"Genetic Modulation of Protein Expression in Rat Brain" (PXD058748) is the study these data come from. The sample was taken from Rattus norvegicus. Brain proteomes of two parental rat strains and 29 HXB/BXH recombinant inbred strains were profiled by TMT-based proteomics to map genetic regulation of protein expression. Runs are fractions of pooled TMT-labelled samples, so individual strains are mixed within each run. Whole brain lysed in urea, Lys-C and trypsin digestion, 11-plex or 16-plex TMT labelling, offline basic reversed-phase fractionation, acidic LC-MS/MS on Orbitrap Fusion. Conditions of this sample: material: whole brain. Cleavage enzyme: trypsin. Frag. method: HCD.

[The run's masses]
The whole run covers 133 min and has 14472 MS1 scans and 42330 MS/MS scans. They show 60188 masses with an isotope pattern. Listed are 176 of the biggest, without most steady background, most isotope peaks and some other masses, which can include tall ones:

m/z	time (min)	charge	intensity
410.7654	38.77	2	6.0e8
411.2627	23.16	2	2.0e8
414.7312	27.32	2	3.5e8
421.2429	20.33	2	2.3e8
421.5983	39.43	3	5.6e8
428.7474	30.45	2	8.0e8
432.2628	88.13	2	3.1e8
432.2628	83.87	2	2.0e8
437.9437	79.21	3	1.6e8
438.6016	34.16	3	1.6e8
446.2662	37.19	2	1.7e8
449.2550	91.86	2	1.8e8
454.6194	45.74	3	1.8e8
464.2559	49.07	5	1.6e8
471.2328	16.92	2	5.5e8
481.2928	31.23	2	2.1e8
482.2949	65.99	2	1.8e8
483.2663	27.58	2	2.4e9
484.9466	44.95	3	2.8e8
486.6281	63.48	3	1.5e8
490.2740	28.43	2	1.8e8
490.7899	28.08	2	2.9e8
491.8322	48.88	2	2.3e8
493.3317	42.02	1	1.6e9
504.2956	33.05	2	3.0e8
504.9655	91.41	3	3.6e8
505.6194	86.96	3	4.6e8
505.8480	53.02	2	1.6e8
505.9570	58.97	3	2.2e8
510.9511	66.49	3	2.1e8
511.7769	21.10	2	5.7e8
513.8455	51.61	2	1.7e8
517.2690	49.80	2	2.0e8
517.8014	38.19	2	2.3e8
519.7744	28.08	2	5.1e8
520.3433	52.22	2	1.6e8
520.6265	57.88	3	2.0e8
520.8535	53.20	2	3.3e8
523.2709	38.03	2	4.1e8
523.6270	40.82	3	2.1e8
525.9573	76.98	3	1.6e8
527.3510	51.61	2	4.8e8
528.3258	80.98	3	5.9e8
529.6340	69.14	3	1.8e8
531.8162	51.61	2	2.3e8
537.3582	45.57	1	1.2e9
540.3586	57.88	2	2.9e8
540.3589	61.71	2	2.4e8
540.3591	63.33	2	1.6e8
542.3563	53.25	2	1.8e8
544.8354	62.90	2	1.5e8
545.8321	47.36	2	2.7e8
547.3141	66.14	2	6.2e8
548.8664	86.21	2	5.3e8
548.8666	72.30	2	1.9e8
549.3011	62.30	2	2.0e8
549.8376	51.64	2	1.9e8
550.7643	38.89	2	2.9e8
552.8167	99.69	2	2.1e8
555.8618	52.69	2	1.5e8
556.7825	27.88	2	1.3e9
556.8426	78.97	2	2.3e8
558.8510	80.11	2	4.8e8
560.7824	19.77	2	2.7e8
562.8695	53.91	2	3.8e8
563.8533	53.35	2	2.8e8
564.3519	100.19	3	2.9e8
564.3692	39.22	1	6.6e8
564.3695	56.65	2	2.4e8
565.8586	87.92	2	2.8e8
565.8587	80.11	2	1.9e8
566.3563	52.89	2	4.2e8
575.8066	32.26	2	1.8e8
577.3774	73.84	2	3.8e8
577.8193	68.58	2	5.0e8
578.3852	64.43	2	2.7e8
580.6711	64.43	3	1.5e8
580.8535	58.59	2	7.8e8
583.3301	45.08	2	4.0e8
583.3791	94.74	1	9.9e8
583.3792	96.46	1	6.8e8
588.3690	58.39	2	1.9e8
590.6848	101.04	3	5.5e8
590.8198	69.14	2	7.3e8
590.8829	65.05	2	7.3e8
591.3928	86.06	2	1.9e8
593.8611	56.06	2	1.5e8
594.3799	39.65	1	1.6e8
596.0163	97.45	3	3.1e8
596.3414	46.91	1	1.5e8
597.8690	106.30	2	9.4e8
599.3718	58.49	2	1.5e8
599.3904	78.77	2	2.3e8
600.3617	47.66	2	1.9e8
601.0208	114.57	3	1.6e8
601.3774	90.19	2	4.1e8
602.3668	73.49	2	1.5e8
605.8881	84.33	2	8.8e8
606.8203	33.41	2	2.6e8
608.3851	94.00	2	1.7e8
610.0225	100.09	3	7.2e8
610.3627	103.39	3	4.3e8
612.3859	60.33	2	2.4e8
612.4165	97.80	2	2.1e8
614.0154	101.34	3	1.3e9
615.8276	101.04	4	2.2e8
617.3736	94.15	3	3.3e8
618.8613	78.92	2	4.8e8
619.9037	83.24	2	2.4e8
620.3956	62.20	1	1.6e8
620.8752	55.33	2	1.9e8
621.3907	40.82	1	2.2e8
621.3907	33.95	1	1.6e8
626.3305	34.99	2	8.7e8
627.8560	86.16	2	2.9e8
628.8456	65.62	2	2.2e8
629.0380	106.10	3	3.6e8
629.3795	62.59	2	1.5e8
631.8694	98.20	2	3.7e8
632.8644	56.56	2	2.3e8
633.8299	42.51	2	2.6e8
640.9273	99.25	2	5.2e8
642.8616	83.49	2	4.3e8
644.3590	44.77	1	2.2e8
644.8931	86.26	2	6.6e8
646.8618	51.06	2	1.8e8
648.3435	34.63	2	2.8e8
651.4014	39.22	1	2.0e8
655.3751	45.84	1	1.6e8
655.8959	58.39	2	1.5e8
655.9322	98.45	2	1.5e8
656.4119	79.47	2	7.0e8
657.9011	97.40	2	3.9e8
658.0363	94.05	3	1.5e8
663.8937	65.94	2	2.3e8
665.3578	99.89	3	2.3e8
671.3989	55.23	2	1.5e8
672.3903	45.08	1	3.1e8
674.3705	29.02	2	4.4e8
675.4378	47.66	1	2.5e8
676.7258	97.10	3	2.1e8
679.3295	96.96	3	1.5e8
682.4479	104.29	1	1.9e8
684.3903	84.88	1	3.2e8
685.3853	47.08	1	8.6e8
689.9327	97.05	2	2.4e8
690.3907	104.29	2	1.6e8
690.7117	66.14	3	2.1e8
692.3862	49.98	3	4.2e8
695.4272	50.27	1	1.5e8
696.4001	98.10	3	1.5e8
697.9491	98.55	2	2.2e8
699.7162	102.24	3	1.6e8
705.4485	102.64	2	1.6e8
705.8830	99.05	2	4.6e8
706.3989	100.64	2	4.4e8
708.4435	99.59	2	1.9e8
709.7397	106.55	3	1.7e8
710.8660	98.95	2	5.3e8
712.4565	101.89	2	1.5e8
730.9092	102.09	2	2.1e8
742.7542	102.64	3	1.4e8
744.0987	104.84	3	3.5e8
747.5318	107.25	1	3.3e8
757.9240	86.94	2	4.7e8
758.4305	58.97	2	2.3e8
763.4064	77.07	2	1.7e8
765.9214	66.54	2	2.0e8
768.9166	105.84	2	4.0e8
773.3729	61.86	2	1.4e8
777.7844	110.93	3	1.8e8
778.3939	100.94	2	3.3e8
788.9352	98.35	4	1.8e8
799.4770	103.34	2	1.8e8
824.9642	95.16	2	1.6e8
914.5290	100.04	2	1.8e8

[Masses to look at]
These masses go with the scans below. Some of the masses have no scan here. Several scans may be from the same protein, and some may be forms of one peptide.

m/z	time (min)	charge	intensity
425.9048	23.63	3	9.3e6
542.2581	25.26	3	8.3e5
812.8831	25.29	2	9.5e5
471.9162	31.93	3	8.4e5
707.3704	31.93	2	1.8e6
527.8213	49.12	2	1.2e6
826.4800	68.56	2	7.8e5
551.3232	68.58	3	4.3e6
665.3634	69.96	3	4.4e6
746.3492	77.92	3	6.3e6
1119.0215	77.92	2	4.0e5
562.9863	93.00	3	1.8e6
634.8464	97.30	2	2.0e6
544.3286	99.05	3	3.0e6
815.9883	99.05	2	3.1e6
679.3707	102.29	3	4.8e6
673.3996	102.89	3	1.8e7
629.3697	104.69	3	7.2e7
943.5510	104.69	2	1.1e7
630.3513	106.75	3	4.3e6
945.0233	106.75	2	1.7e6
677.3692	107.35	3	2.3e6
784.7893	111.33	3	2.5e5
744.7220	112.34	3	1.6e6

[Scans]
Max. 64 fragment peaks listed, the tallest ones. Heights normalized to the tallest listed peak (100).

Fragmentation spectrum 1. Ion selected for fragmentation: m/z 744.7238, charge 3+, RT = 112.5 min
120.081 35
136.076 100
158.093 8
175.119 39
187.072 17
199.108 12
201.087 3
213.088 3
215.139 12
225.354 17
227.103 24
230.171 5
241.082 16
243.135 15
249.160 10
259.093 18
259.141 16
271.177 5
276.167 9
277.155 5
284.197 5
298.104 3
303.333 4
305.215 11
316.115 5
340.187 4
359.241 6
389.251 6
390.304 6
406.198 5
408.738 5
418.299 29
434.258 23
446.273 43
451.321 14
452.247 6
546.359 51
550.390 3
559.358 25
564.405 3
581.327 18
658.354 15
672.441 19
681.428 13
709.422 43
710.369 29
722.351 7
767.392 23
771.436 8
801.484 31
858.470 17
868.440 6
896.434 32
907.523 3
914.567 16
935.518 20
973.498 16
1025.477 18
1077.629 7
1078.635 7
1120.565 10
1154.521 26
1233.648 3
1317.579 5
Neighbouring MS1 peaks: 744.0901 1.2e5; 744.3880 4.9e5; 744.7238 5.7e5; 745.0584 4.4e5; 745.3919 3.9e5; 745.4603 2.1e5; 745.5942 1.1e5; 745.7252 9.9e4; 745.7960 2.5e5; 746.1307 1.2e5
Peak assignments: 175.12: y1 | 276.17: y2 | 389.25: y3 | 446.27: y4 | 559.36: y5 | 672.44: y6 | 801.48: y7 | 914.57: y8 | 1077.63: y9 | 434.26: b1 | 581.33: b2 | 710.37: b3 | 767.39: b4 | 896.43: b5 | 1025.48: b6 | 1154.52: b7 | 1317.58: b8 | 158.09: y1-NH3 | 259.14: y2-NH3 | 271.18: y5-H2O²⁺ | 868.44: a5 | 187.07: int EG | 215.14: int IT | 241.08: int EE-H2O | 243.14: int LE | 249.16: int YL-CO | 259.09: int EE | 277.16: int YL | 284.20: int ILG | 298.10: int EGE-H2O | 316.12: int EGE | 406.20: int EYL | 120.08: imm(F) | 136.08: imm(Y) | 305.22: intact tag | 1078.64: y9 isotope
Proposed peptides:
1) [+304.2071]-EFEGEEEYLEILGITR with an M+1 precursor (good, 90%)
Source protein: Limbic system-associated membrane protein (Lsamp, Q62813)

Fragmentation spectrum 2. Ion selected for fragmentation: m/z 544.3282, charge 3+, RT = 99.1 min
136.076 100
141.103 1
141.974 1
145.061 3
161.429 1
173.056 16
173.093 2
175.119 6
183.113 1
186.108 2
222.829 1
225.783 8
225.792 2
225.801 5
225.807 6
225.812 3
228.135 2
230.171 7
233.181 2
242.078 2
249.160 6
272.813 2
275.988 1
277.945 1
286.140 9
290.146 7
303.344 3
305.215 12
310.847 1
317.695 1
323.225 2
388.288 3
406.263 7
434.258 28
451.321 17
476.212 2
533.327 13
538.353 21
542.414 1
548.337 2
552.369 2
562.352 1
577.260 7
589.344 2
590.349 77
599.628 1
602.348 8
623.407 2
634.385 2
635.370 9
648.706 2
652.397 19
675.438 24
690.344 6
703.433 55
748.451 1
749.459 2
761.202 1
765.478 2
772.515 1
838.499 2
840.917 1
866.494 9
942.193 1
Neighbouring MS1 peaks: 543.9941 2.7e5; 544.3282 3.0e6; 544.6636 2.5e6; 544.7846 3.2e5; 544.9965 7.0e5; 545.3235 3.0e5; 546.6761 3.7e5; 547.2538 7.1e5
Peak assignments: 451.32: y1 | 538.35: y2 | 652.40: y3 | 765.48: y4 | 434.26: b1 | 533.33: b2 | 590.35: b3 | 703.43: b4 | 866.49: b5 | 634.39: y3-H2O | 635.37: y3-NH3 | 317.70: y3-H2O²⁺ | 748.45: y4-NH3 | 406.26: a1 | 562.35: a3 | 675.44: a4 | 838.50: a5 | 228.14: int LN | 136.08: imm(Y) | 305.22: intact tag
Proposed peptides:
1) [+304.2071]-EVGIYLNSK[+304.2071] (firm, 99%)
Source protein: Complement component receptor 1-like protein (Cr1l, Q63135)

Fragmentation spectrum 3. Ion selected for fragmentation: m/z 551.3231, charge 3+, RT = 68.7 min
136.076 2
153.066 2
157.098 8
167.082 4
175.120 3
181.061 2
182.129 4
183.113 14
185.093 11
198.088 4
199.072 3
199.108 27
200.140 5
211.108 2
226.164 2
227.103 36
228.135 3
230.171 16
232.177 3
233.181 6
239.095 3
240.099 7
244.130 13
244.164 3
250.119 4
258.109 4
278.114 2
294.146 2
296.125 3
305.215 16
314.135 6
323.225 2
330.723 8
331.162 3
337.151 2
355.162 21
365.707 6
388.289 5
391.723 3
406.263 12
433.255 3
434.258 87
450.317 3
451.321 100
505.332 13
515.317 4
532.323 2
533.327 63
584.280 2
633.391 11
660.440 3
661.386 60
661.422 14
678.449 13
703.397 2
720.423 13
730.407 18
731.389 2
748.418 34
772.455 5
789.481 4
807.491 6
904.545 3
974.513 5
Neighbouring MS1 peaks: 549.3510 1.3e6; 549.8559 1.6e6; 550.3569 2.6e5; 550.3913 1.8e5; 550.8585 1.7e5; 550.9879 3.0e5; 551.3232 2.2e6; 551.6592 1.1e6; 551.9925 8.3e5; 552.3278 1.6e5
Peak assignments: 451.32: y1 | 226.16: y1²⁺ | 678.45: y3 | 807.49: y4 | 904.55: y5 | 434.26: b1 | 533.33: b2 | 661.39: b3 | 748.42: b4 | 974.51: b6 | 660.44: y3-H2O | 661.42: y3-NH3 | 789.48: y4-H2O | 515.32: b2-H2O | 730.41: b4-H2O | 731.39: b4-NH3 | 406.26: a1 | 505.33: a2 | 633.39: a3 | 720.42: a4 | 157.10: int SP-CO | 167.08: int SP-H2O | 185.09: int SP | 199.11: int PE-CO | 200.14: int VQ-CO | 227.10: int PE | 228.14: int VQ | 240.10: int EQ-H2O | 258.11: int EQ | 296.13: int SPE-H2O | 314.14: int SPE | 337.15: int PEQ-H2O | 355.16: int PEQ | 305.22: intact tag
Proposed peptides:
1) [+304.2071]-EVQSPEQVK[+304.2071] (firm, 99%)
Source protein: Mitochondrial fission regulator (Q7TP73)

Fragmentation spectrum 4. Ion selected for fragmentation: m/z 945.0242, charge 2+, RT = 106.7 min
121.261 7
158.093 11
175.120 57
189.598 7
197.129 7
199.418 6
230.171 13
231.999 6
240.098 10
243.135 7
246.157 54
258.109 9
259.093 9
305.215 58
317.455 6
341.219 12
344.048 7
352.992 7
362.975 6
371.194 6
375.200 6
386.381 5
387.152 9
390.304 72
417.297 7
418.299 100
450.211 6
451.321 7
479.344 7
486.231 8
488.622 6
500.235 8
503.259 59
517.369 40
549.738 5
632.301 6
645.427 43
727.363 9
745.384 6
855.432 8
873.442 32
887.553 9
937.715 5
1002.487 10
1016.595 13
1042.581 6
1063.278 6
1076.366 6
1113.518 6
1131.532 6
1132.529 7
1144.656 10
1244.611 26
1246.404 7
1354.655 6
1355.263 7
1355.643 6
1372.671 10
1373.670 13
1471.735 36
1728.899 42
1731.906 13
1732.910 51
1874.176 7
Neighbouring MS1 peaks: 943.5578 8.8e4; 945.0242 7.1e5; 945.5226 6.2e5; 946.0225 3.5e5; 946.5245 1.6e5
Peak assignments: 175.12: y1 | 246.16: y2 | 375.20: y3 | 503.26: y4 | 632.30: y5 | 745.38: y6 | 873.44: y7 | 1002.49: y8 | 1131.53: y9 | 1244.61: y10 | 1372.67: y11 | 1471.74: y12 | 418.30: b1 | 517.37: b2 | 645.43: b3 | 887.55: b5 | 1016.60: b6 | 1144.66: b7 | 158.09: y1-NH3 | 486.23: y4-NH3 | 855.43: y7-H2O | 1113.52: y9-H2O | 1354.66: y11-H2O | 1355.64: y11-NH3 | 390.30: a1 | 240.10: int EQ-H2O | 243.14: int LE | 258.11: int EQ | 259.09: int EE | 341.22: int VQL | 371.19: int QLE | 387.15: int EEQ | 500.24: int QLEE | 305.22: intact tag | 1132.53: y9 isotope | 1373.67: y11 isotope
Proposed peptides:
1) [+304.2071]-IVQLEEQIEQEAR (firm, 99%)
Source protein: Myosin heavy chain 11 (Myh11, A0A8I5ZNN9)

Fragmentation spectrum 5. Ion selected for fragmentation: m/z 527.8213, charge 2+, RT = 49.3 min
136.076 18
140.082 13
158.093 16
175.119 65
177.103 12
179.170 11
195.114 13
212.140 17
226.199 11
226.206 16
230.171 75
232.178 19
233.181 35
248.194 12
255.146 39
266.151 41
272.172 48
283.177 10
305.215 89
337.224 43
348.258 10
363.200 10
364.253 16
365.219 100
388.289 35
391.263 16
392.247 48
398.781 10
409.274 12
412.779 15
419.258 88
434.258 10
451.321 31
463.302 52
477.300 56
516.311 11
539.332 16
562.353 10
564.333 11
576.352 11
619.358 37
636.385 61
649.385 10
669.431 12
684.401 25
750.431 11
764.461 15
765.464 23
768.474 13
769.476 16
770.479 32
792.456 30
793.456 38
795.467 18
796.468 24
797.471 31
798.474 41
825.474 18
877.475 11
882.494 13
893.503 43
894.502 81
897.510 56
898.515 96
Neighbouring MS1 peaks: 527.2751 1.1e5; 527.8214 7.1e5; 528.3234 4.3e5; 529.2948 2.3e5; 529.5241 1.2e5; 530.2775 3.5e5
Peak assignments: 175.12: y1 | 272.17: y2 | 539.33: y5 | 636.39: y6 | 419.26: b1 | 516.31: b2 | 684.40: b4 | 158.09: y1-NH3 | 255.15: y2-NH3 | 619.36: y6-NH3 | 765.46: b5-H2O | 391.26: a1 | 266.15: int PPA | 365.22: int PPAV | 305.22: intact tag
Proposed peptides:
1) [+304.2071]-NPPAVPR (firm, 98%)
Source protein: Cdk5 and Abl enzyme substrate 2 (Cables2, A0A8I6A922)

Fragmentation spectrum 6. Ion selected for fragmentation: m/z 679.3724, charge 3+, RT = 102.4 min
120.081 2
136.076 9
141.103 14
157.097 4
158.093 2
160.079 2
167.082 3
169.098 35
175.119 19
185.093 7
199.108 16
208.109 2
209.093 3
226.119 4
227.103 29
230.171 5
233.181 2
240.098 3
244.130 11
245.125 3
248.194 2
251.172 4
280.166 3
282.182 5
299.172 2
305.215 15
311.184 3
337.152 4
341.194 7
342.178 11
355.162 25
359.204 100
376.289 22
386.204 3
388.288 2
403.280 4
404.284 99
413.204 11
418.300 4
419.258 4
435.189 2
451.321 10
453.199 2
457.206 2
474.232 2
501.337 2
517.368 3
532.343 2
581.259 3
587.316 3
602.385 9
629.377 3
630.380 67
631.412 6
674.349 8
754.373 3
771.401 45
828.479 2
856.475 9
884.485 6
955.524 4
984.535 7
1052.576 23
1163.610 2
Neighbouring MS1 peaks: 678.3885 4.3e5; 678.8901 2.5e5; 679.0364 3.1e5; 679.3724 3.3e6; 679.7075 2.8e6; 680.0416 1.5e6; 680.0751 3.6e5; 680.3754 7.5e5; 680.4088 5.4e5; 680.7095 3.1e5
Peak assignments: 175.12: y1 | 359.20: y3 | 474.23: y4 | 587.32: y5 | 674.35: y6 | 771.40: y7 | 386.20: y7²⁺ | 884.49: y8 | 955.52: y9 | 1052.58: y10 | 404.28: b1 | 501.34: b2 | 630.38: b3 | 856.48: b5 | 984.54: b6 | 158.09: y1-NH3 | 245.13: y2-NH3 | 341.19: y3-H2O | 342.18: y3-NH3 | 457.21: y4-NH3 | 754.37: y7-NH3 | 1163.61: y11-NH3 | 376.29: a1 | 602.39: a3 | 828.48: a5 | 141.10: int PA-CO | 157.10: int PS-CO | 167.08: int PS-H2O | 169.10: int PA | 185.09: int PS | 199.11: int PE-CO | 209.09: int PE-H2O | 226.12: int QP | 227.10: int PE | 282.18: int PAL | 337.15: int PEQ-H2O | 355.16: int PEQ | 413.20: int PSLD | 453.20: int PEPE | 581.26: int PEPEQ | 305.22: intact tag
Proposed peptides:
1) [+304.2071]-VPEPEQPALPSLDPSR (firm, 99%)
Source protein: Protein phosphatase 1 regulatory subunit (Ppp1r12c, A0A0G2K4R1)

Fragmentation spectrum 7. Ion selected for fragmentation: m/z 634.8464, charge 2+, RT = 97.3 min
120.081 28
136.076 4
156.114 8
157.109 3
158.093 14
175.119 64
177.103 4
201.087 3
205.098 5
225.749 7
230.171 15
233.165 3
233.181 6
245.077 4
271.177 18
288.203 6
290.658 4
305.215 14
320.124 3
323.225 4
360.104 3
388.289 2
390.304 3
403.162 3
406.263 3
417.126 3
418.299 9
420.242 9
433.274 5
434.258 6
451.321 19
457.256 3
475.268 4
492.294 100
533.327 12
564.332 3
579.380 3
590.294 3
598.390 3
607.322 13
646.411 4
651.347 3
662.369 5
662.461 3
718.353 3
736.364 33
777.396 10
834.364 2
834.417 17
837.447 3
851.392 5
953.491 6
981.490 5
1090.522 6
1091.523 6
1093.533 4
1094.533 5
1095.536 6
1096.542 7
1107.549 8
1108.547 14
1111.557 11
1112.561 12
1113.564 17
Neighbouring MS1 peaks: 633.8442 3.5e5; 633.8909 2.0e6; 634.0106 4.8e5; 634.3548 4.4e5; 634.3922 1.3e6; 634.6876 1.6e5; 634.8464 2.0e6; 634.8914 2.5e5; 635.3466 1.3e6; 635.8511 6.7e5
Peak assignments: 175.12: y1 | 288.20: y2 | 492.29: y4 | 607.32: y5 | 736.36: y6 | 851.39: y7 | 418.30: b1 | 533.33: b2 | 662.37: b3 | 777.40: b4 | 834.42: b5 | 981.49: b6 | 157.11: y1-H2O | 158.09: y1-NH3 | 271.18: y2-NH3 | 475.27: y4-NH3 | 590.29: y5-NH3 | 718.35: y6-H2O | 834.36: y7-NH3 | 390.30: a1 | 953.49: a6 | 177.10: int GF-CO | 205.10: int GF | 245.08: int DE | 320.12: int DGF | 360.10: int DED | 417.13: int DEDG | 120.08: imm(F) | 305.22: intact tag
Proposed peptides:
1) [+304.2071]-LDEDGFLR (firm, 99%)
Source protein: Teneurin transmembrane protein 3 (Tenm3, A0ABK0M886)

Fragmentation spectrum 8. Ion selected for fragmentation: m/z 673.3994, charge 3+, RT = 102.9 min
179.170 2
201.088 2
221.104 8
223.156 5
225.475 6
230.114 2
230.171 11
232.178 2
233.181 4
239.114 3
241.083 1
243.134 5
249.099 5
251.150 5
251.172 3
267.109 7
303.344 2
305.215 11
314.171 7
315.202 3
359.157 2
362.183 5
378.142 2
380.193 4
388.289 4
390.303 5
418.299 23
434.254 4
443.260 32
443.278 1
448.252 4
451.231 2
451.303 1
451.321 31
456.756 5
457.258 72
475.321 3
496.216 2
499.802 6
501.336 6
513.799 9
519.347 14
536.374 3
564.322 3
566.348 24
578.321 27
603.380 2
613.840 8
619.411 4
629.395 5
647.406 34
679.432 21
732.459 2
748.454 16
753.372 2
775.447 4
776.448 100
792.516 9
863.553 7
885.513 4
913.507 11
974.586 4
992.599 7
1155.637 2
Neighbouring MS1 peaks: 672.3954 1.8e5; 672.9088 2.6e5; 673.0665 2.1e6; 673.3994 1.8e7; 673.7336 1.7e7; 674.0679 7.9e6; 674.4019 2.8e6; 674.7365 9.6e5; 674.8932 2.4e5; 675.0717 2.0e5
Peak assignments: 451.32: y1 | 566.35: y2 | 679.43: y3 | 792.52: y4 | 863.55: y5 | 992.60: y6 | 418.30: b1 | 519.35: b2 | 647.41: b3 | 776.45: b4 | 913.51: b5 | 457.26: b5²⁺ | 513.80: b6²⁺ | 1155.64: b7 | 578.32: b7²⁺ | 613.84: b8²⁺ | 974.59: y6-H2O | 501.34: b2-H2O | 629.40: b3-H2O | 448.25: b5-H2O²⁺ | 390.30: a1 | 619.41: a3 | 748.45: a4 | 885.51: a5 | 201.09: int EA | 223.16: int HI-CO | 230.11: int TQ | 239.11: int EH-CO | 243.13: int IE | 249.10: int EH-H2O | 251.15: int HI | 267.11: int EH | 314.17: int IEA | 359.16: int TQE | 362.18: int EHI-H2O | 380.19: int EHI | 451.23: int HIEA | 496.22: int TQEH | 305.22: intact tag
Proposed peptides:
1) [+304.2071]-LTQEHIEALLDK[+304.2071] (firm, 99%)
Source protein: non-specific serine/threonine protein kinase (Braf, A0ABK0LDY4)

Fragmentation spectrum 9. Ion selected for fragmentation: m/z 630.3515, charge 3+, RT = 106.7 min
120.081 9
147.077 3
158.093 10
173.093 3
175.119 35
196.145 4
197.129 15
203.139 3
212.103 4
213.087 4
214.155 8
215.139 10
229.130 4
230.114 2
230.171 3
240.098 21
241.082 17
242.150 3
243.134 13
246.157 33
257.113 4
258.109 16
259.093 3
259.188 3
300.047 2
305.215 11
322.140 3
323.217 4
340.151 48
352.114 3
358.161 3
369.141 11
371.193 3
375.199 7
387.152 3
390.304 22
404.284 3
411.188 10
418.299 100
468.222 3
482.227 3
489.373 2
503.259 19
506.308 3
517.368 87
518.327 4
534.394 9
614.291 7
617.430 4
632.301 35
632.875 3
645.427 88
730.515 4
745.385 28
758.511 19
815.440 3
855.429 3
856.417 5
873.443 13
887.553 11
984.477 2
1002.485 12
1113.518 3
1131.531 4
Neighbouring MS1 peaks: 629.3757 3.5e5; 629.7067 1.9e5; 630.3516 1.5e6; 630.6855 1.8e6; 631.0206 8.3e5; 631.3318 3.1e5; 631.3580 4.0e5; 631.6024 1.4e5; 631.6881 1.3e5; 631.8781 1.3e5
Same neutral mass as scan 4, at another charge and at about the same time. Shared peaks include scan 4's y2, y3, y4, y5, y6, y7, y8 and y9.
Peak assignments: 175.12: y1 | 246.16: y2 | 375.20: y3 | 503.26: y4 | 632.30: y5 | 745.39: y6 | 873.44: y7 | 1002.49: y8 | 1131.53: y9 | 418.30: b1 | 517.37: b2 | 645.43: b3 | 758.51: b4 | 887.55: b5 | 158.09: y1-NH3 | 229.13: y2-NH3 | 614.29: y5-H2O | 855.43: y7-H2O | 856.42: y7-NH3 | 984.48: y8-H2O | 1113.52: y9-H2O | 390.30: a1 | 489.37: a2 | 617.43: a3 | 730.52: a4 | 214.16: int QL-CO | 215.14: int LE-CO | 230.11: int EQ-CO | 240.10: int EQ-H2O | 241.08: int EE-H2O | 242.15: int QL | 243.13: int LE | 258.11: int EQ | 259.09: int EE | 369.14: int EEQ-H2O | 371.19: int QLE | 387.15: int EEQ | 305.22: intact tag
Proposed peptides:
1) [+304.2071]-IVQLEEQIEQEAR (firm, 99%)
Source protein: Myosin heavy chain 11 (Myh11, A0A8I5ZNN9)

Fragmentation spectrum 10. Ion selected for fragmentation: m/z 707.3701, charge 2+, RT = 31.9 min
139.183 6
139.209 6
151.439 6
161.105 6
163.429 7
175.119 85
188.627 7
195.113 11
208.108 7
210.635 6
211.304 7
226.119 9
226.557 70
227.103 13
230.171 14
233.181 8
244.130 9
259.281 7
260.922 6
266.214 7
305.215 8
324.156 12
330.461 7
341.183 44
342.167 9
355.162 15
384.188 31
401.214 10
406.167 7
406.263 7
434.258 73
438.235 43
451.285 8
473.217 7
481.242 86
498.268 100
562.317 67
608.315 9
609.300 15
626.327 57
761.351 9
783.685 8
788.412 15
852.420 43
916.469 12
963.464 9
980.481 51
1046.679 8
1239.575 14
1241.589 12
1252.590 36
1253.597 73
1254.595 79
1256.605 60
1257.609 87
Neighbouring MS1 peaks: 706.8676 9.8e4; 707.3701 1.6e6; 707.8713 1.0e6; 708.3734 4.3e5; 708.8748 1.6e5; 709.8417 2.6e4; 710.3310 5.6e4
Peak assignments: 175.12: y1 | 401.21: y3 | 498.27: y4 | 626.33: y5 | 852.42: y7 | 980.48: y8 | 434.26: b1 | 562.32: b2 | 788.41: b4 | 916.47: b5 | 384.19: y3-NH3 | 481.24: y4-NH3 | 608.32: y5-H2O | 609.30: y5-NH3 | 406.26: a1 | 195.11: int PP | 226.12: int QP | 227.10: int PE | 324.16: int PPE | 355.16: int QPE | 305.22: intact tag
Proposed peptides:
1) [+304.2071]-EQPEQPPER (firm, 99%)
Source protein: Opioid growth factor receptor-like protein 1 (Ogfrl1, Q4KLH3)

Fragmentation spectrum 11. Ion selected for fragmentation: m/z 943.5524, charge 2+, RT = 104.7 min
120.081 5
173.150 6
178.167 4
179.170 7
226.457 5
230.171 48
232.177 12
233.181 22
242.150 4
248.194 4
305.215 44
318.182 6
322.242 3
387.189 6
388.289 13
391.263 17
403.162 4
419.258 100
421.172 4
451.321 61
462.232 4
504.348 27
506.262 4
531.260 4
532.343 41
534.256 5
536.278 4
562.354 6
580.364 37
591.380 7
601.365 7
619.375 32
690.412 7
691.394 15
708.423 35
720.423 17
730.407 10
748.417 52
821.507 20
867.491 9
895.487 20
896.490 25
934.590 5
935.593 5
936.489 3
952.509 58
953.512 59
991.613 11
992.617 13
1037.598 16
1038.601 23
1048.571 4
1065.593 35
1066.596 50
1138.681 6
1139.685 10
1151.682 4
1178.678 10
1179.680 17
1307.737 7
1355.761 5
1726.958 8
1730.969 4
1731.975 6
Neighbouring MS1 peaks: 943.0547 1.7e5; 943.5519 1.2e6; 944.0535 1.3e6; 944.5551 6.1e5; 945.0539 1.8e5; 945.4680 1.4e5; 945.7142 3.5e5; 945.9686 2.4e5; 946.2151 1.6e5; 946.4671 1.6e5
Peak assignments: 451.32: y1 | 580.36: y2 | 708.42: y3 | 821.51: y4 | 934.59: y5 | 991.61: y6 | 1138.68: y7 | 419.26: b1 | 532.34: b2 | 619.38: b3 | 748.42: b4 | 895.49: b5 | 952.51: b6 | 1065.59: b7 | 1178.68: b8 | 562.35: y2-H2O | 690.41: y3-H2O | 691.39: y3-NH3 | 601.37: b3-H2O | 730.41: b4-H2O | 1048.57: b7-NH3 | 391.26: a1 | 504.35: a2 | 591.38: a3 | 720.42: a4 | 867.49: a5 | 1037.60: a7 | 242.15: int IQ | 318.18: int FGL | 421.17: int SEFG | 120.08: imm(F) | 305.22: intact tag | 935.59: y5 isotope | 953.51: b6 isotope | 992.62: y6 isotope
Proposed peptides:
1) [+304.2071]-NLSEFGLIQEK[+304.2071] (firm, 99%)
Source protein: Complex I assembly factor ACAD9, mitochondrial (Acad9, B1WC61)

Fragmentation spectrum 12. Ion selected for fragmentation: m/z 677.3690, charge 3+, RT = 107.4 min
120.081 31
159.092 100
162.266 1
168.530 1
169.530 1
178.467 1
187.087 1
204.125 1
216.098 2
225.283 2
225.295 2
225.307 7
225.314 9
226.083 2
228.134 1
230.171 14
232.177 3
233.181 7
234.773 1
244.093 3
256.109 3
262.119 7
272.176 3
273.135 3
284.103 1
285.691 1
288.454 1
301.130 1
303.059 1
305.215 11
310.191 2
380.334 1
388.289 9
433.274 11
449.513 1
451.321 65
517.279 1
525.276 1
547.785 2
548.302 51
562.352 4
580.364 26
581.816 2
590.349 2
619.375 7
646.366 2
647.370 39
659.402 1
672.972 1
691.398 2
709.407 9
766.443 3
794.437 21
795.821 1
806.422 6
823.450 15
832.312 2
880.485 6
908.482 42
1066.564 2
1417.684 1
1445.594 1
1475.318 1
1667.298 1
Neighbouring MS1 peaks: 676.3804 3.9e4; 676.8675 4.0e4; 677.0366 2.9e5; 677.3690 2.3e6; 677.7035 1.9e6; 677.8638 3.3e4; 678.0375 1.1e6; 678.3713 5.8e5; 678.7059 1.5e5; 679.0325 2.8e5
Peak assignments: 451.32: y1 | 580.36: y2 | 709.41: y3 | 823.45: y4 | 433.27: b1 | 548.30: b2 | 647.37: b3 | 794.44: b4 | 908.48: b5 | 562.35: y2-H2O | 691.40: y3-H2O | 806.42: y4-NH3 | 619.38: a3 | 766.44: a4 | 880.49: a5 | 216.10: int NE-CO | 226.08: int NE-H2O | 228.13: int LN | 244.09: int NE | 262.12: int FN | 273.14: int NW-CO | 301.13: int NW | 120.08: imm(F) | 159.09: imm(W) | 305.22: intact tag
Proposed peptides:
1) [+304.2071]-QDVFNWLNEEK[+304.2071] (firm, 99%)
Source protein: Protein phosphatase 6, regulatory subunit 1 (Ppp6r1, A0ABK0LTU6)

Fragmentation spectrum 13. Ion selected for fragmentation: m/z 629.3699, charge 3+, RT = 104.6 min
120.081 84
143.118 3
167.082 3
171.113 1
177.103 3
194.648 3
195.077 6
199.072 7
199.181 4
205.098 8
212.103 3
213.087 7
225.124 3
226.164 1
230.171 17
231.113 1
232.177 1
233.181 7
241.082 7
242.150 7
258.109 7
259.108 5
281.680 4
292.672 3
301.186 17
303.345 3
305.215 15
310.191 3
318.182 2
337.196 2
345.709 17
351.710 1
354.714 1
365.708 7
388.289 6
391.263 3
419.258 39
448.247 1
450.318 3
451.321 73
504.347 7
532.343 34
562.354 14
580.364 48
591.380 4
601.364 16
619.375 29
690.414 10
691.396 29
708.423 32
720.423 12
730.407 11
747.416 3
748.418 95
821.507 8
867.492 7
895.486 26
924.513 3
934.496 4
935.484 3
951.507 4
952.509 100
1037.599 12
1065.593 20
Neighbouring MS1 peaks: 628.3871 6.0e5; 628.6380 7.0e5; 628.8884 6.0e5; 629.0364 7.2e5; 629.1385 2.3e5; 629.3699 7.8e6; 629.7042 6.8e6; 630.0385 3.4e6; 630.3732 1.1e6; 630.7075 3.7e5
The same neutral mass as scan 11, in a different charge state and at about the same time. Recurring here: scan 11's b4, b5, b6, b7, y1, y2, y3 and y4.
Peak assignments: 451.32: y1 | 226.16: y1²⁺ | 580.36: y2 | 708.42: y3 | 354.71: y3²⁺ | 821.51: y4 | 419.26: b1 | 532.34: b2 | 619.38: b3 | 748.42: b4 | 895.49: b5 | 952.51: b6 | 1065.59: b7 | 562.35: y2-H2O | 281.68: y2-H2O²⁺ | 690.41: y3-H2O | 691.40: y3-NH3 | 345.71: y3-H2O²⁺ | 601.36: b3-H2O | 730.41: b4-H2O | 934.50: b6-H2O | 935.48: b6-NH3 | 391.26: a1 | 504.35: a2 | 591.38: a3 | 720.42: a4 | 867.49: a5 | 924.51: a6 | 1037.60: a7 | 143.12: int GL-CO | 171.11: int GL | 177.10: int FG-CO | 205.10: int FG | 242.15: int IQ | 258.11: int QE | 318.18: int FGL | 120.08: imm(F) | 305.22: intact tag
Proposed peptides:
1) [+304.2071]-NLSEFGLIQEK[+304.2071] (firm, 99%)
Source protein: Complex I assembly factor ACAD9, mitochondrial (Acad9, B1WC61)

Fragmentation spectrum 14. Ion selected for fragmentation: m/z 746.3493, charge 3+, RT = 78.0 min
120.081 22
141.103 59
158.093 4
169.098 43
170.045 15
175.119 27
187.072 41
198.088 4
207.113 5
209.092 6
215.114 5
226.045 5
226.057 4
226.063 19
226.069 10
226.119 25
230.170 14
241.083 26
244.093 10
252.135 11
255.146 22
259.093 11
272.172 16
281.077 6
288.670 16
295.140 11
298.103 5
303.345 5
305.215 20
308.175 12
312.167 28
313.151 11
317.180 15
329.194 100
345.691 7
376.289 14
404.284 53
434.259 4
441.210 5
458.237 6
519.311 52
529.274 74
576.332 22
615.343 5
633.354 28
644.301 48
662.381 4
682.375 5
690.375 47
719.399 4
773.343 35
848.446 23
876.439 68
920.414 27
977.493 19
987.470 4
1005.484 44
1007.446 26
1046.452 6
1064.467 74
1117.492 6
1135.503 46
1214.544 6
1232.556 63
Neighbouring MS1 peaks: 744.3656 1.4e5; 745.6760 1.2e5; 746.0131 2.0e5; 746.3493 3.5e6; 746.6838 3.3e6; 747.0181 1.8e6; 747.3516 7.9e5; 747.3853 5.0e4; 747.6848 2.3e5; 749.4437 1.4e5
Peak assignments: 175.12: y1 | 272.17: y2 | 329.19: y3 | 458.24: y4 | 529.27: y5 | 644.30: y6 | 773.34: y7 | 920.41: y8 | 1007.45: y9 | 1064.47: y10 | 1135.50: y11 | 1232.56: y12 | 404.28: b1 | 519.31: b2 | 576.33: b3 | 633.35: b4 | 690.38: b5 | 876.44: b7 | 1005.48: b8 | 158.09: y1-NH3 | 255.15: y2-NH3 | 312.17: y3-NH3 | 441.21: y4-NH3 | 1046.45: y10-H2O | 1117.49: y11-H2O | 1214.54: y12-H2O | 615.34: b4-H2O | 987.47: b8-H2O | 376.29: a1 | 662.38: a5 | 848.45: a7 | 977.49: a8 | 141.10: int PA-CO | 169.10: int PA | 187.07: int GE | 226.12: int PAG | 241.08: int EE-H2O | 244.09: int GGE | 259.09: int EE | 313.15: int PAGS | 120.08: imm(F) | 305.22: intact tag
Proposed peptides:
1) [+304.2071]-VDGGGGEEPAGSFEDAEGPR (firm, 99%)
Source protein: Potassium/sodium hyperpolarization-activated cyclic nucleotide-gated channel 1 (Hcn1, Q9JKB0)

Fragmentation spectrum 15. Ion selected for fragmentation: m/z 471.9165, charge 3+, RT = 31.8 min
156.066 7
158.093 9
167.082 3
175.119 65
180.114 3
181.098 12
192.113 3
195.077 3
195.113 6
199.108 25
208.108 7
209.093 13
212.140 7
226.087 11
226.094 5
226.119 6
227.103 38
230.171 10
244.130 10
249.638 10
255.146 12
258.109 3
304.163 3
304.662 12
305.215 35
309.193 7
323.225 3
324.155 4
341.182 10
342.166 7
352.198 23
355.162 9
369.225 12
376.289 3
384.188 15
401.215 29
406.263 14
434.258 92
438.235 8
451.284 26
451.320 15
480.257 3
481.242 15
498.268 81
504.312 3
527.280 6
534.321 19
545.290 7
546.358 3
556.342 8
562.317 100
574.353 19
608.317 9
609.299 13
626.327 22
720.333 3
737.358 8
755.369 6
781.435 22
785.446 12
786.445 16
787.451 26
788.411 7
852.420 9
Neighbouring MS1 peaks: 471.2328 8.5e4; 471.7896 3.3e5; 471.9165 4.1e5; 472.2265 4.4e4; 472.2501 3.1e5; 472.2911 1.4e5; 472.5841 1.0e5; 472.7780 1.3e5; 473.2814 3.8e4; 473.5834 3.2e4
The same neutral mass as scan 10, at another charge and at about the same time. Shared peaks include that scan's b1, b2, b4, y1, y3, y4, y5 and y7.
Peak assignments: 175.12: y1 | 304.16: y2 | 401.22: y3 | 498.27: y4 | 249.64: y4²⁺ | 626.33: y5 | 755.37: y6 | 852.42: y7 | 434.26: b1 | 562.32: b2 | 788.41: b4 | 158.09: y1-NH3 | 384.19: y3-NH3 | 480.26: y4-H2O | 481.24: y4-NH3 | 608.32: y5-H2O | 609.30: y5-NH3 | 304.66: y5-H2O²⁺ | 737.36: y6-H2O | 545.29: b2-NH3 | 406.26: a1 | 534.32: a2 | 195.11: int PP | 199.11: int PE-CO | 209.09: int PE-H2O | 226.12: int QP | 227.10: int PE | 258.11: int EQ | 324.16: int PPE | 355.16: int QPE | 305.22: intact tag
Proposed peptides:
1) [+304.2071]-EQPEQPPER (firm, 99%)
Source protein: Opioid growth factor receptor-like protein 1 (Ogfrl1, Q4KLH3)

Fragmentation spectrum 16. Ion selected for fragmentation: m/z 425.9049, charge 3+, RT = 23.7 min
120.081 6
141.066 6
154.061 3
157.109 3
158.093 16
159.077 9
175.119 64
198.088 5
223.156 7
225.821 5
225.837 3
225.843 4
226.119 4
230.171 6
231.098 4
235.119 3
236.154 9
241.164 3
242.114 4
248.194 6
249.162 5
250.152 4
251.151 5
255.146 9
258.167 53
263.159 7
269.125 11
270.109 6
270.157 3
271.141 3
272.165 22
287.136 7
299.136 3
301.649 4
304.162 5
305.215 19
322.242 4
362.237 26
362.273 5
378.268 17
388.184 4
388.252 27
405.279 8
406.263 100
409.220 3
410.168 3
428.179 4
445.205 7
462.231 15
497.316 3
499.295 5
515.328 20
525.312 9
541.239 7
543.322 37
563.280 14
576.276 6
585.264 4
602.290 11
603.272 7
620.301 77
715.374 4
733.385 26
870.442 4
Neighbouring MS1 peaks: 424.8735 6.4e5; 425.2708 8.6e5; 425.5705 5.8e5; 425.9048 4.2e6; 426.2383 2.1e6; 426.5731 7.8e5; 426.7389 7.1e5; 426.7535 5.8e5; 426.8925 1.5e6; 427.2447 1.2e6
Peak assignments: 175.12: y1 | 304.16: y2 | 462.23: y4 | 563.28: y5 | 620.30: y6 | 733.39: y7 | 870.44: y8 | 406.26: b1 | 543.32: b2 | 272.17: b2²⁺ | 157.11: y1-H2O | 158.09: y1-NH3 | 287.14: y2-NH3 | 388.18: y3-NH3 | 445.21: y4-NH3 | 602.29: y6-H2O | 603.27: y6-NH3 | 301.65: y6-H2O²⁺ | 715.37: y7-H2O | 525.31: b2-H2O | 263.16: b2-H2O²⁺ | 378.27: a1 | 515.33: a2 | 141.07: int GT-H2O | 159.08: int GT | 223.16: int HL-CO | 231.10: int TE | 251.15: int HL | 409.22: int HLGT | 305.22: intact tag
Proposed peptides:
1) [+304.2071]-THLGTGTER (firm, 99%)
Source protein: Focal adhesion kinase 1 (Ptk2, O35346)

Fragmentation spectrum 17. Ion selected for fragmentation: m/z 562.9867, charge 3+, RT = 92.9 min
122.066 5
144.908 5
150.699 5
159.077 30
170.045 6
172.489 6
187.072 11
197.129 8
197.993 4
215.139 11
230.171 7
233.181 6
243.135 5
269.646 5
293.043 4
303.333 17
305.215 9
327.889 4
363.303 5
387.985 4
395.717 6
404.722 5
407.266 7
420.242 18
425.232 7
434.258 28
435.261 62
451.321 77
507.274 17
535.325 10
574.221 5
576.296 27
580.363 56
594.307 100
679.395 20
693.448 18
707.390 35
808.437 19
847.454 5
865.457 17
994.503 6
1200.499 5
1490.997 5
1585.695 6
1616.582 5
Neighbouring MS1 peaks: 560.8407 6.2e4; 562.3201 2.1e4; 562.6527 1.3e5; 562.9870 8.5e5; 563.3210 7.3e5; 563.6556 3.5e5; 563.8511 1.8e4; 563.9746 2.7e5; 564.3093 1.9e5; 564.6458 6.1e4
Peak assignments: 451.32: y1 | 580.36: y2 | 693.45: y3 | 420.24: b1 | 507.27: b2 | 594.31: b3 | 707.39: b4 | 808.44: b5 | 865.46: b6 | 994.50: b7 | 576.30: b3-H2O | 847.45: b6-H2O | 679.40: a4 | 159.08: int TG | 187.07: int GE | 197.13: int IT-H2O | 215.14: int IT | 243.14: int EL | 305.22: intact tag
Proposed peptides:
1) [+304.2071]-DSSITGELEK[+304.2071] (firm, 99%)
Source protein: a variant or close relative of Myosin heavy chain 11 (Myh11, A0A8I5ZNN9)

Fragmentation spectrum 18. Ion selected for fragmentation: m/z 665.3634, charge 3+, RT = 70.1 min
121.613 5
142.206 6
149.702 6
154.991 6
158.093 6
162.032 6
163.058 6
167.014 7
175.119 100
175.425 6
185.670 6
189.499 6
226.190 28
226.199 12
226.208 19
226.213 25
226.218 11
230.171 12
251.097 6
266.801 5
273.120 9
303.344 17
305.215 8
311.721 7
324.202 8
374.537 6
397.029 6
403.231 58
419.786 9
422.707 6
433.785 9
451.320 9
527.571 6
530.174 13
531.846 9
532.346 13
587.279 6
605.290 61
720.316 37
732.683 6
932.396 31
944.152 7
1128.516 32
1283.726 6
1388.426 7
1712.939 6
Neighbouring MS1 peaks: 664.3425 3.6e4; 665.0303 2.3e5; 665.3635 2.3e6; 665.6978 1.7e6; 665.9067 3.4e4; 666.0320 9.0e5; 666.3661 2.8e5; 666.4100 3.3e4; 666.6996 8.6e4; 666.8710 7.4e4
Peak assignments: 175.12: y1 | 403.23: y3 | 605.29: y5 | 720.32: y6 | 932.40: y8 | 1128.52: y10 | 433.79: b2²⁺ | 531.85: b4²⁺ | 158.09: y1-NH3 | 273.12: y2-NH3 | 587.28: y5-H2O | 530.17: int PDDSD | 305.22: intact tag
Proposed peptides:
1) [+304.2071]-K[+304.2071]EPVPDDSDLDR (firm, 99%)
Source protein: Cytoplasmic dynein 1 intermediate chain 1 (Dync1i1, Q63100)

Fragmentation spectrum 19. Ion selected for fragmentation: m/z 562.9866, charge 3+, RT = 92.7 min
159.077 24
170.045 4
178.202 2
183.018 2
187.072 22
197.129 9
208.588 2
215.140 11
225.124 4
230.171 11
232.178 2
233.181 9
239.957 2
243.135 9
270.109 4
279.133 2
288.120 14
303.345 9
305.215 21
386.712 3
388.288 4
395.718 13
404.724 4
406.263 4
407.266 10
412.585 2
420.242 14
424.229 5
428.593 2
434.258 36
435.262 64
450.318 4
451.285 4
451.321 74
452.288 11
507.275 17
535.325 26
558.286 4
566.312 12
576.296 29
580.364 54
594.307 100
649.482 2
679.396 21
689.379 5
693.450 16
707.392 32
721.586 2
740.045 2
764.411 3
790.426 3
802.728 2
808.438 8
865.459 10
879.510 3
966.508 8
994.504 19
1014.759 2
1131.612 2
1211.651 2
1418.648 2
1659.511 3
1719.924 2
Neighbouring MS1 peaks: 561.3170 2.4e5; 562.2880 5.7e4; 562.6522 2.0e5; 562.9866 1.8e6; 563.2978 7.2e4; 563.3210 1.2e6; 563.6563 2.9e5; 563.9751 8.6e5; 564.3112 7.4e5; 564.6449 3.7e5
The same precursor as scan 17 and at about the same time. Shared peaks include scan 17's b3, b4, b5, b6, b7, y1, y2 and y3.
Peak assignments: 451.32: y1 | 580.36: y2 | 693.45: y3 | 879.51: y5 | 420.24: b1 | 507.28: b2 | 594.31: b3 | 707.39: b4 | 808.44: b5 | 865.46: b6 | 994.50: b7 | 576.30: b3-H2O | 689.38: b4-H2O | 790.43: b5-H2O | 566.31: a3 | 679.40: a4 | 966.51: a7 | 159.08: int TG | 187.07: int GE | 197.13: int IT-H2O | 215.14: int IT | 225.12: int EL-H2O | 243.14: int EL | 270.11: int TGE-H2O | 288.12: int TGE | 305.22: intact tag
Proposed peptides:
1) [+304.2071]-DSSITGELEK[+304.2071] (firm, 99%)
Source protein: a variant or close relative of Myosin heavy chain 11 (Myh11, A0A8I5ZNN9)

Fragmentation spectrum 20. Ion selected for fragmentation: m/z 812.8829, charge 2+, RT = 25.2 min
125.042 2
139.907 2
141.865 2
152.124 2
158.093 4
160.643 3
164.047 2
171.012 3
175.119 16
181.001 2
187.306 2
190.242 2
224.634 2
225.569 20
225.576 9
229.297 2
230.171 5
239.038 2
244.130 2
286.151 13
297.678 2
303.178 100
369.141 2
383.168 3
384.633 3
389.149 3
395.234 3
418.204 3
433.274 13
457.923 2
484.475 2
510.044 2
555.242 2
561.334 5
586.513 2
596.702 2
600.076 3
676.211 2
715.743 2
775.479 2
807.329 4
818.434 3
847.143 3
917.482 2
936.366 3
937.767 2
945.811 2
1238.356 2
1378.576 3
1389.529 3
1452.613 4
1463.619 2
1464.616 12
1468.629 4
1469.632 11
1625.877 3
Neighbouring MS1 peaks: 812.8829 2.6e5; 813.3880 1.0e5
Peak assignments: 175.12: y1 | 303.18: y2 | 418.20: y3 | 807.33: y6 | 936.37: y7 | 433.27: b1 | 561.33: b2 | 818.43: b4 | 158.09: y1-NH3 | 286.15: y2-NH3 | 389.15: int QEM
Proposed peptides:
1) [+304.2071]-QQQEMEEDQR (firm, 99%)
Source protein: Focal adhesion kinase 1 (Ptk2, O35346)

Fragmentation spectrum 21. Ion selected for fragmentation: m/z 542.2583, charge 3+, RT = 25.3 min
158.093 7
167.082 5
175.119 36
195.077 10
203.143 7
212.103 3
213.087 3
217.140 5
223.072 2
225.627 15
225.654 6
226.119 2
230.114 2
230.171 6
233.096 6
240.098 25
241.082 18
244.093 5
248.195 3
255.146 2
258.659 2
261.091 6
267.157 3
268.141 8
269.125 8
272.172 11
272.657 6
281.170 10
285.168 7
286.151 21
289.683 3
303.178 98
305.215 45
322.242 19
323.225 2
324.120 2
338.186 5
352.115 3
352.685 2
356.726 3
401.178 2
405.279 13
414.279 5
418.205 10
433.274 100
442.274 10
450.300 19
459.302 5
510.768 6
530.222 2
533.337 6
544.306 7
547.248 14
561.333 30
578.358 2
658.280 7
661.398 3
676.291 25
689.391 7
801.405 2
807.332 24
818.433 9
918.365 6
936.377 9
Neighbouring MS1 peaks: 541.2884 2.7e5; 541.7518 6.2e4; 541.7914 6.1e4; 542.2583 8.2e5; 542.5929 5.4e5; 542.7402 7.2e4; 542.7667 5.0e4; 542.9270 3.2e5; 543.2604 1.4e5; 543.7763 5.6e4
The same neutral mass as scan 20, at another charge and at about the same time. The peaks in common include scan 20's b1, b2, b4, y1, y2, y3, y6 and y7.
Peak assignments: 175.12: y1 | 303.18: y2 | 418.21: y3 | 547.25: y4 | 676.29: y5 | 807.33: y6 | 936.38: y7 | 433.27: b1 | 561.33: b2 | 689.39: b3 | 818.43: b4 | 158.09: y1-NH3 | 285.17: y2-H2O | 286.15: y2-NH3 | 401.18: y3-NH3 | 530.22: y4-NH3 | 658.28: y5-H2O | 918.37: y7-H2O | 544.31: b2-NH3 | 801.41: b4-NH3 | 405.28: a1 | 533.34: a2 | 661.40: a3 | 233.10: int EM-CO | 244.09: int DQ | 261.09: int EM | 305.22: intact tag
Proposed peptides:
1) [+304.2071]-QQQEMEEDQR (firm, 99%)
Source protein: Focal adhesion kinase 1 (Ptk2, O35346)

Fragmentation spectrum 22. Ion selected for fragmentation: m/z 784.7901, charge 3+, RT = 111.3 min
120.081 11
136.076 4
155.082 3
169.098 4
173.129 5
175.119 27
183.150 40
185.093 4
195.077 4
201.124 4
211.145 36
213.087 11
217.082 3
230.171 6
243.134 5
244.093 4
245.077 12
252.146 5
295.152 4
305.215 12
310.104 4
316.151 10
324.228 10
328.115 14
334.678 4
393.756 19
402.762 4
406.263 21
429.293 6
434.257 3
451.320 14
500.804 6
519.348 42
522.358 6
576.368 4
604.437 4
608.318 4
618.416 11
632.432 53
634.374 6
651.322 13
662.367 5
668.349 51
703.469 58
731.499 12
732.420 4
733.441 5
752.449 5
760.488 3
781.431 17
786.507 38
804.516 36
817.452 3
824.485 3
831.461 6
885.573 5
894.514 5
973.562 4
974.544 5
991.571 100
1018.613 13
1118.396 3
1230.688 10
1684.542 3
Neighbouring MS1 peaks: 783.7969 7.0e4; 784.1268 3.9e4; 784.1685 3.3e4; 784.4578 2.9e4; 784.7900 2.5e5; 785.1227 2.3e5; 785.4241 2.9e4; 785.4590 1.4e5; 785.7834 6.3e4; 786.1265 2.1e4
Peak assignments: 175.12: y1 | 668.35: y6 | 334.68: y6²⁺ | 781.43: y7 | 894.51: y8 | 991.57: y9 | 406.26: b1 | 519.35: b2 | 632.43: b3 | 703.47: b4 | 804.52: b5 | 1018.61: b7 | 295.15: y2-NH3 | 651.32: y6-NH3 | 973.56: y9-H2O | 974.54: y9-NH3 | 786.51: b5-H2O | 885.57: b6-H2O | 1230.69: b9-H2O | 604.44: a3 | 169.10: int PA | 173.13: int TV-CO | 183.15: int IP-CO | 201.12: int TV | 211.15: int IP | 217.08: int DE-CO | 245.08: int DE | 316.15: int TVD | 324.23: int IPI | 305.22: intact tag
Proposed peptides:
1) [+304.2071]-TLLATVDETIPILPASTHR (firm, 99%)
Source protein: Focal adhesion kinase 1 (Ptk2, O35346)

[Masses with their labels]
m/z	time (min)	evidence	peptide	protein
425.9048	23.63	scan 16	[+304.2071]-THLGTGTER	Ptk2
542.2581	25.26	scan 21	[+304.2071]-QQQEMEEDQR	Ptk2
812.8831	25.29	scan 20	[+304.2071]-QQQEMEEDQR	Ptk2
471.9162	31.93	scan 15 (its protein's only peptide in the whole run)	[+304.2071]-EQPEQPPER	Ogfrl1 (rests on one peptide)
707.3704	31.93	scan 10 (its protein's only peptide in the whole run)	[+304.2071]-EQPEQPPER	Ogfrl1 (rests on one peptide)
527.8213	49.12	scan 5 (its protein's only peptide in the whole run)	[+304.2071]-NPPAVPR	Cables2 (rests on one peptide)
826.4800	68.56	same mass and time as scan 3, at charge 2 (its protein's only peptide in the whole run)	[+304.2071]-EVQSPEQVK[+304.2071]	Mitochondrial fission regulator (Q7TP73) (rests on one peptide)
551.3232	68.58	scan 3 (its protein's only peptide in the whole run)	[+304.2071]-EVQSPEQVK[+304.2071]	Mitochondrial fission regulator (Q7TP73) (rests on one peptide)
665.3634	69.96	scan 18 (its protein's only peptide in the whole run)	[+304.2071]-K[+304.2071]EPVPDDSDLDR	Dync1i1 (rests on one peptide)
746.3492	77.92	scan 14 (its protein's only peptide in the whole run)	[+304.2071]-VDGGGGEEPAGSFEDAEGPR	Hcn1 (rests on one peptide)
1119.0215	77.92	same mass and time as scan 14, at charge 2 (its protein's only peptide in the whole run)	[+304.2071]-VDGGGGEEPAGSFEDAEGPR	Hcn1 (rests on one peptide)
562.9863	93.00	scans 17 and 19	[+304.2071]-DSSITGELEK[+304.2071]	a variant or close relative of Myh11
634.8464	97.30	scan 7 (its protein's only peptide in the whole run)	[+304.2071]-LDEDGFLR	Tenm3 (rests on one peptide)
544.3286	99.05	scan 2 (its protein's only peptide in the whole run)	[+304.2071]-EVGIYLNSK[+304.2071]	Cr1l (rests on one peptide)
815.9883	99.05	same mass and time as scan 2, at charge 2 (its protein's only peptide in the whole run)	[+304.2071]-EVGIYLNSK[+304.2071]	Cr1l (rests on one peptide)
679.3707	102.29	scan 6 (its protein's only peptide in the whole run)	[+304.2071]-VPEPEQPALPSLDPSR	Ppp1r12c (rests on one peptide)
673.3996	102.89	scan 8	[+304.2071]-LTQEHIEALLDK[+304.2071]	Braf
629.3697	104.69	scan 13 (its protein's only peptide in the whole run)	[+304.2071]-NLSEFGLIQEK[+304.2071]	Acad9 (rests on one peptide)
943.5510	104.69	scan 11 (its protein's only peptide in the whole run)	[+304.2071]-NLSEFGLIQEK[+304.2071]	Acad9 (rests on one peptide)
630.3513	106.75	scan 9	[+304.2071]-IVQLEEQIEQEAR	Myh11
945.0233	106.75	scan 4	[+304.2071]-IVQLEEQIEQEAR	Myh11
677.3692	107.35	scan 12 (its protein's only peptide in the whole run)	[+304.2071]-QDVFNWLNEEK[+304.2071]	Ppp6r1 (rests on one peptide)
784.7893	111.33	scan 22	[+304.2071]-TLLATVDETIPILPASTHR	Ptk2
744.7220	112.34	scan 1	[+304.2071]-EFEGEEEYLEILGITR with an M+1 precursor	Lsamp

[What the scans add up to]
- Scans 4, 9, 17 and 19: 2 peptides of Myosin heavy chain 11 (Myh11, A0A8I5ZNN9) or of its close relatives.
- Scans 16, 20, 21 and 22: 3 peptides of Focal adhesion kinase 1 (Ptk2, O35346). These scans cover residues 20-28, 815-824 and 966-984 of its 1055 residues.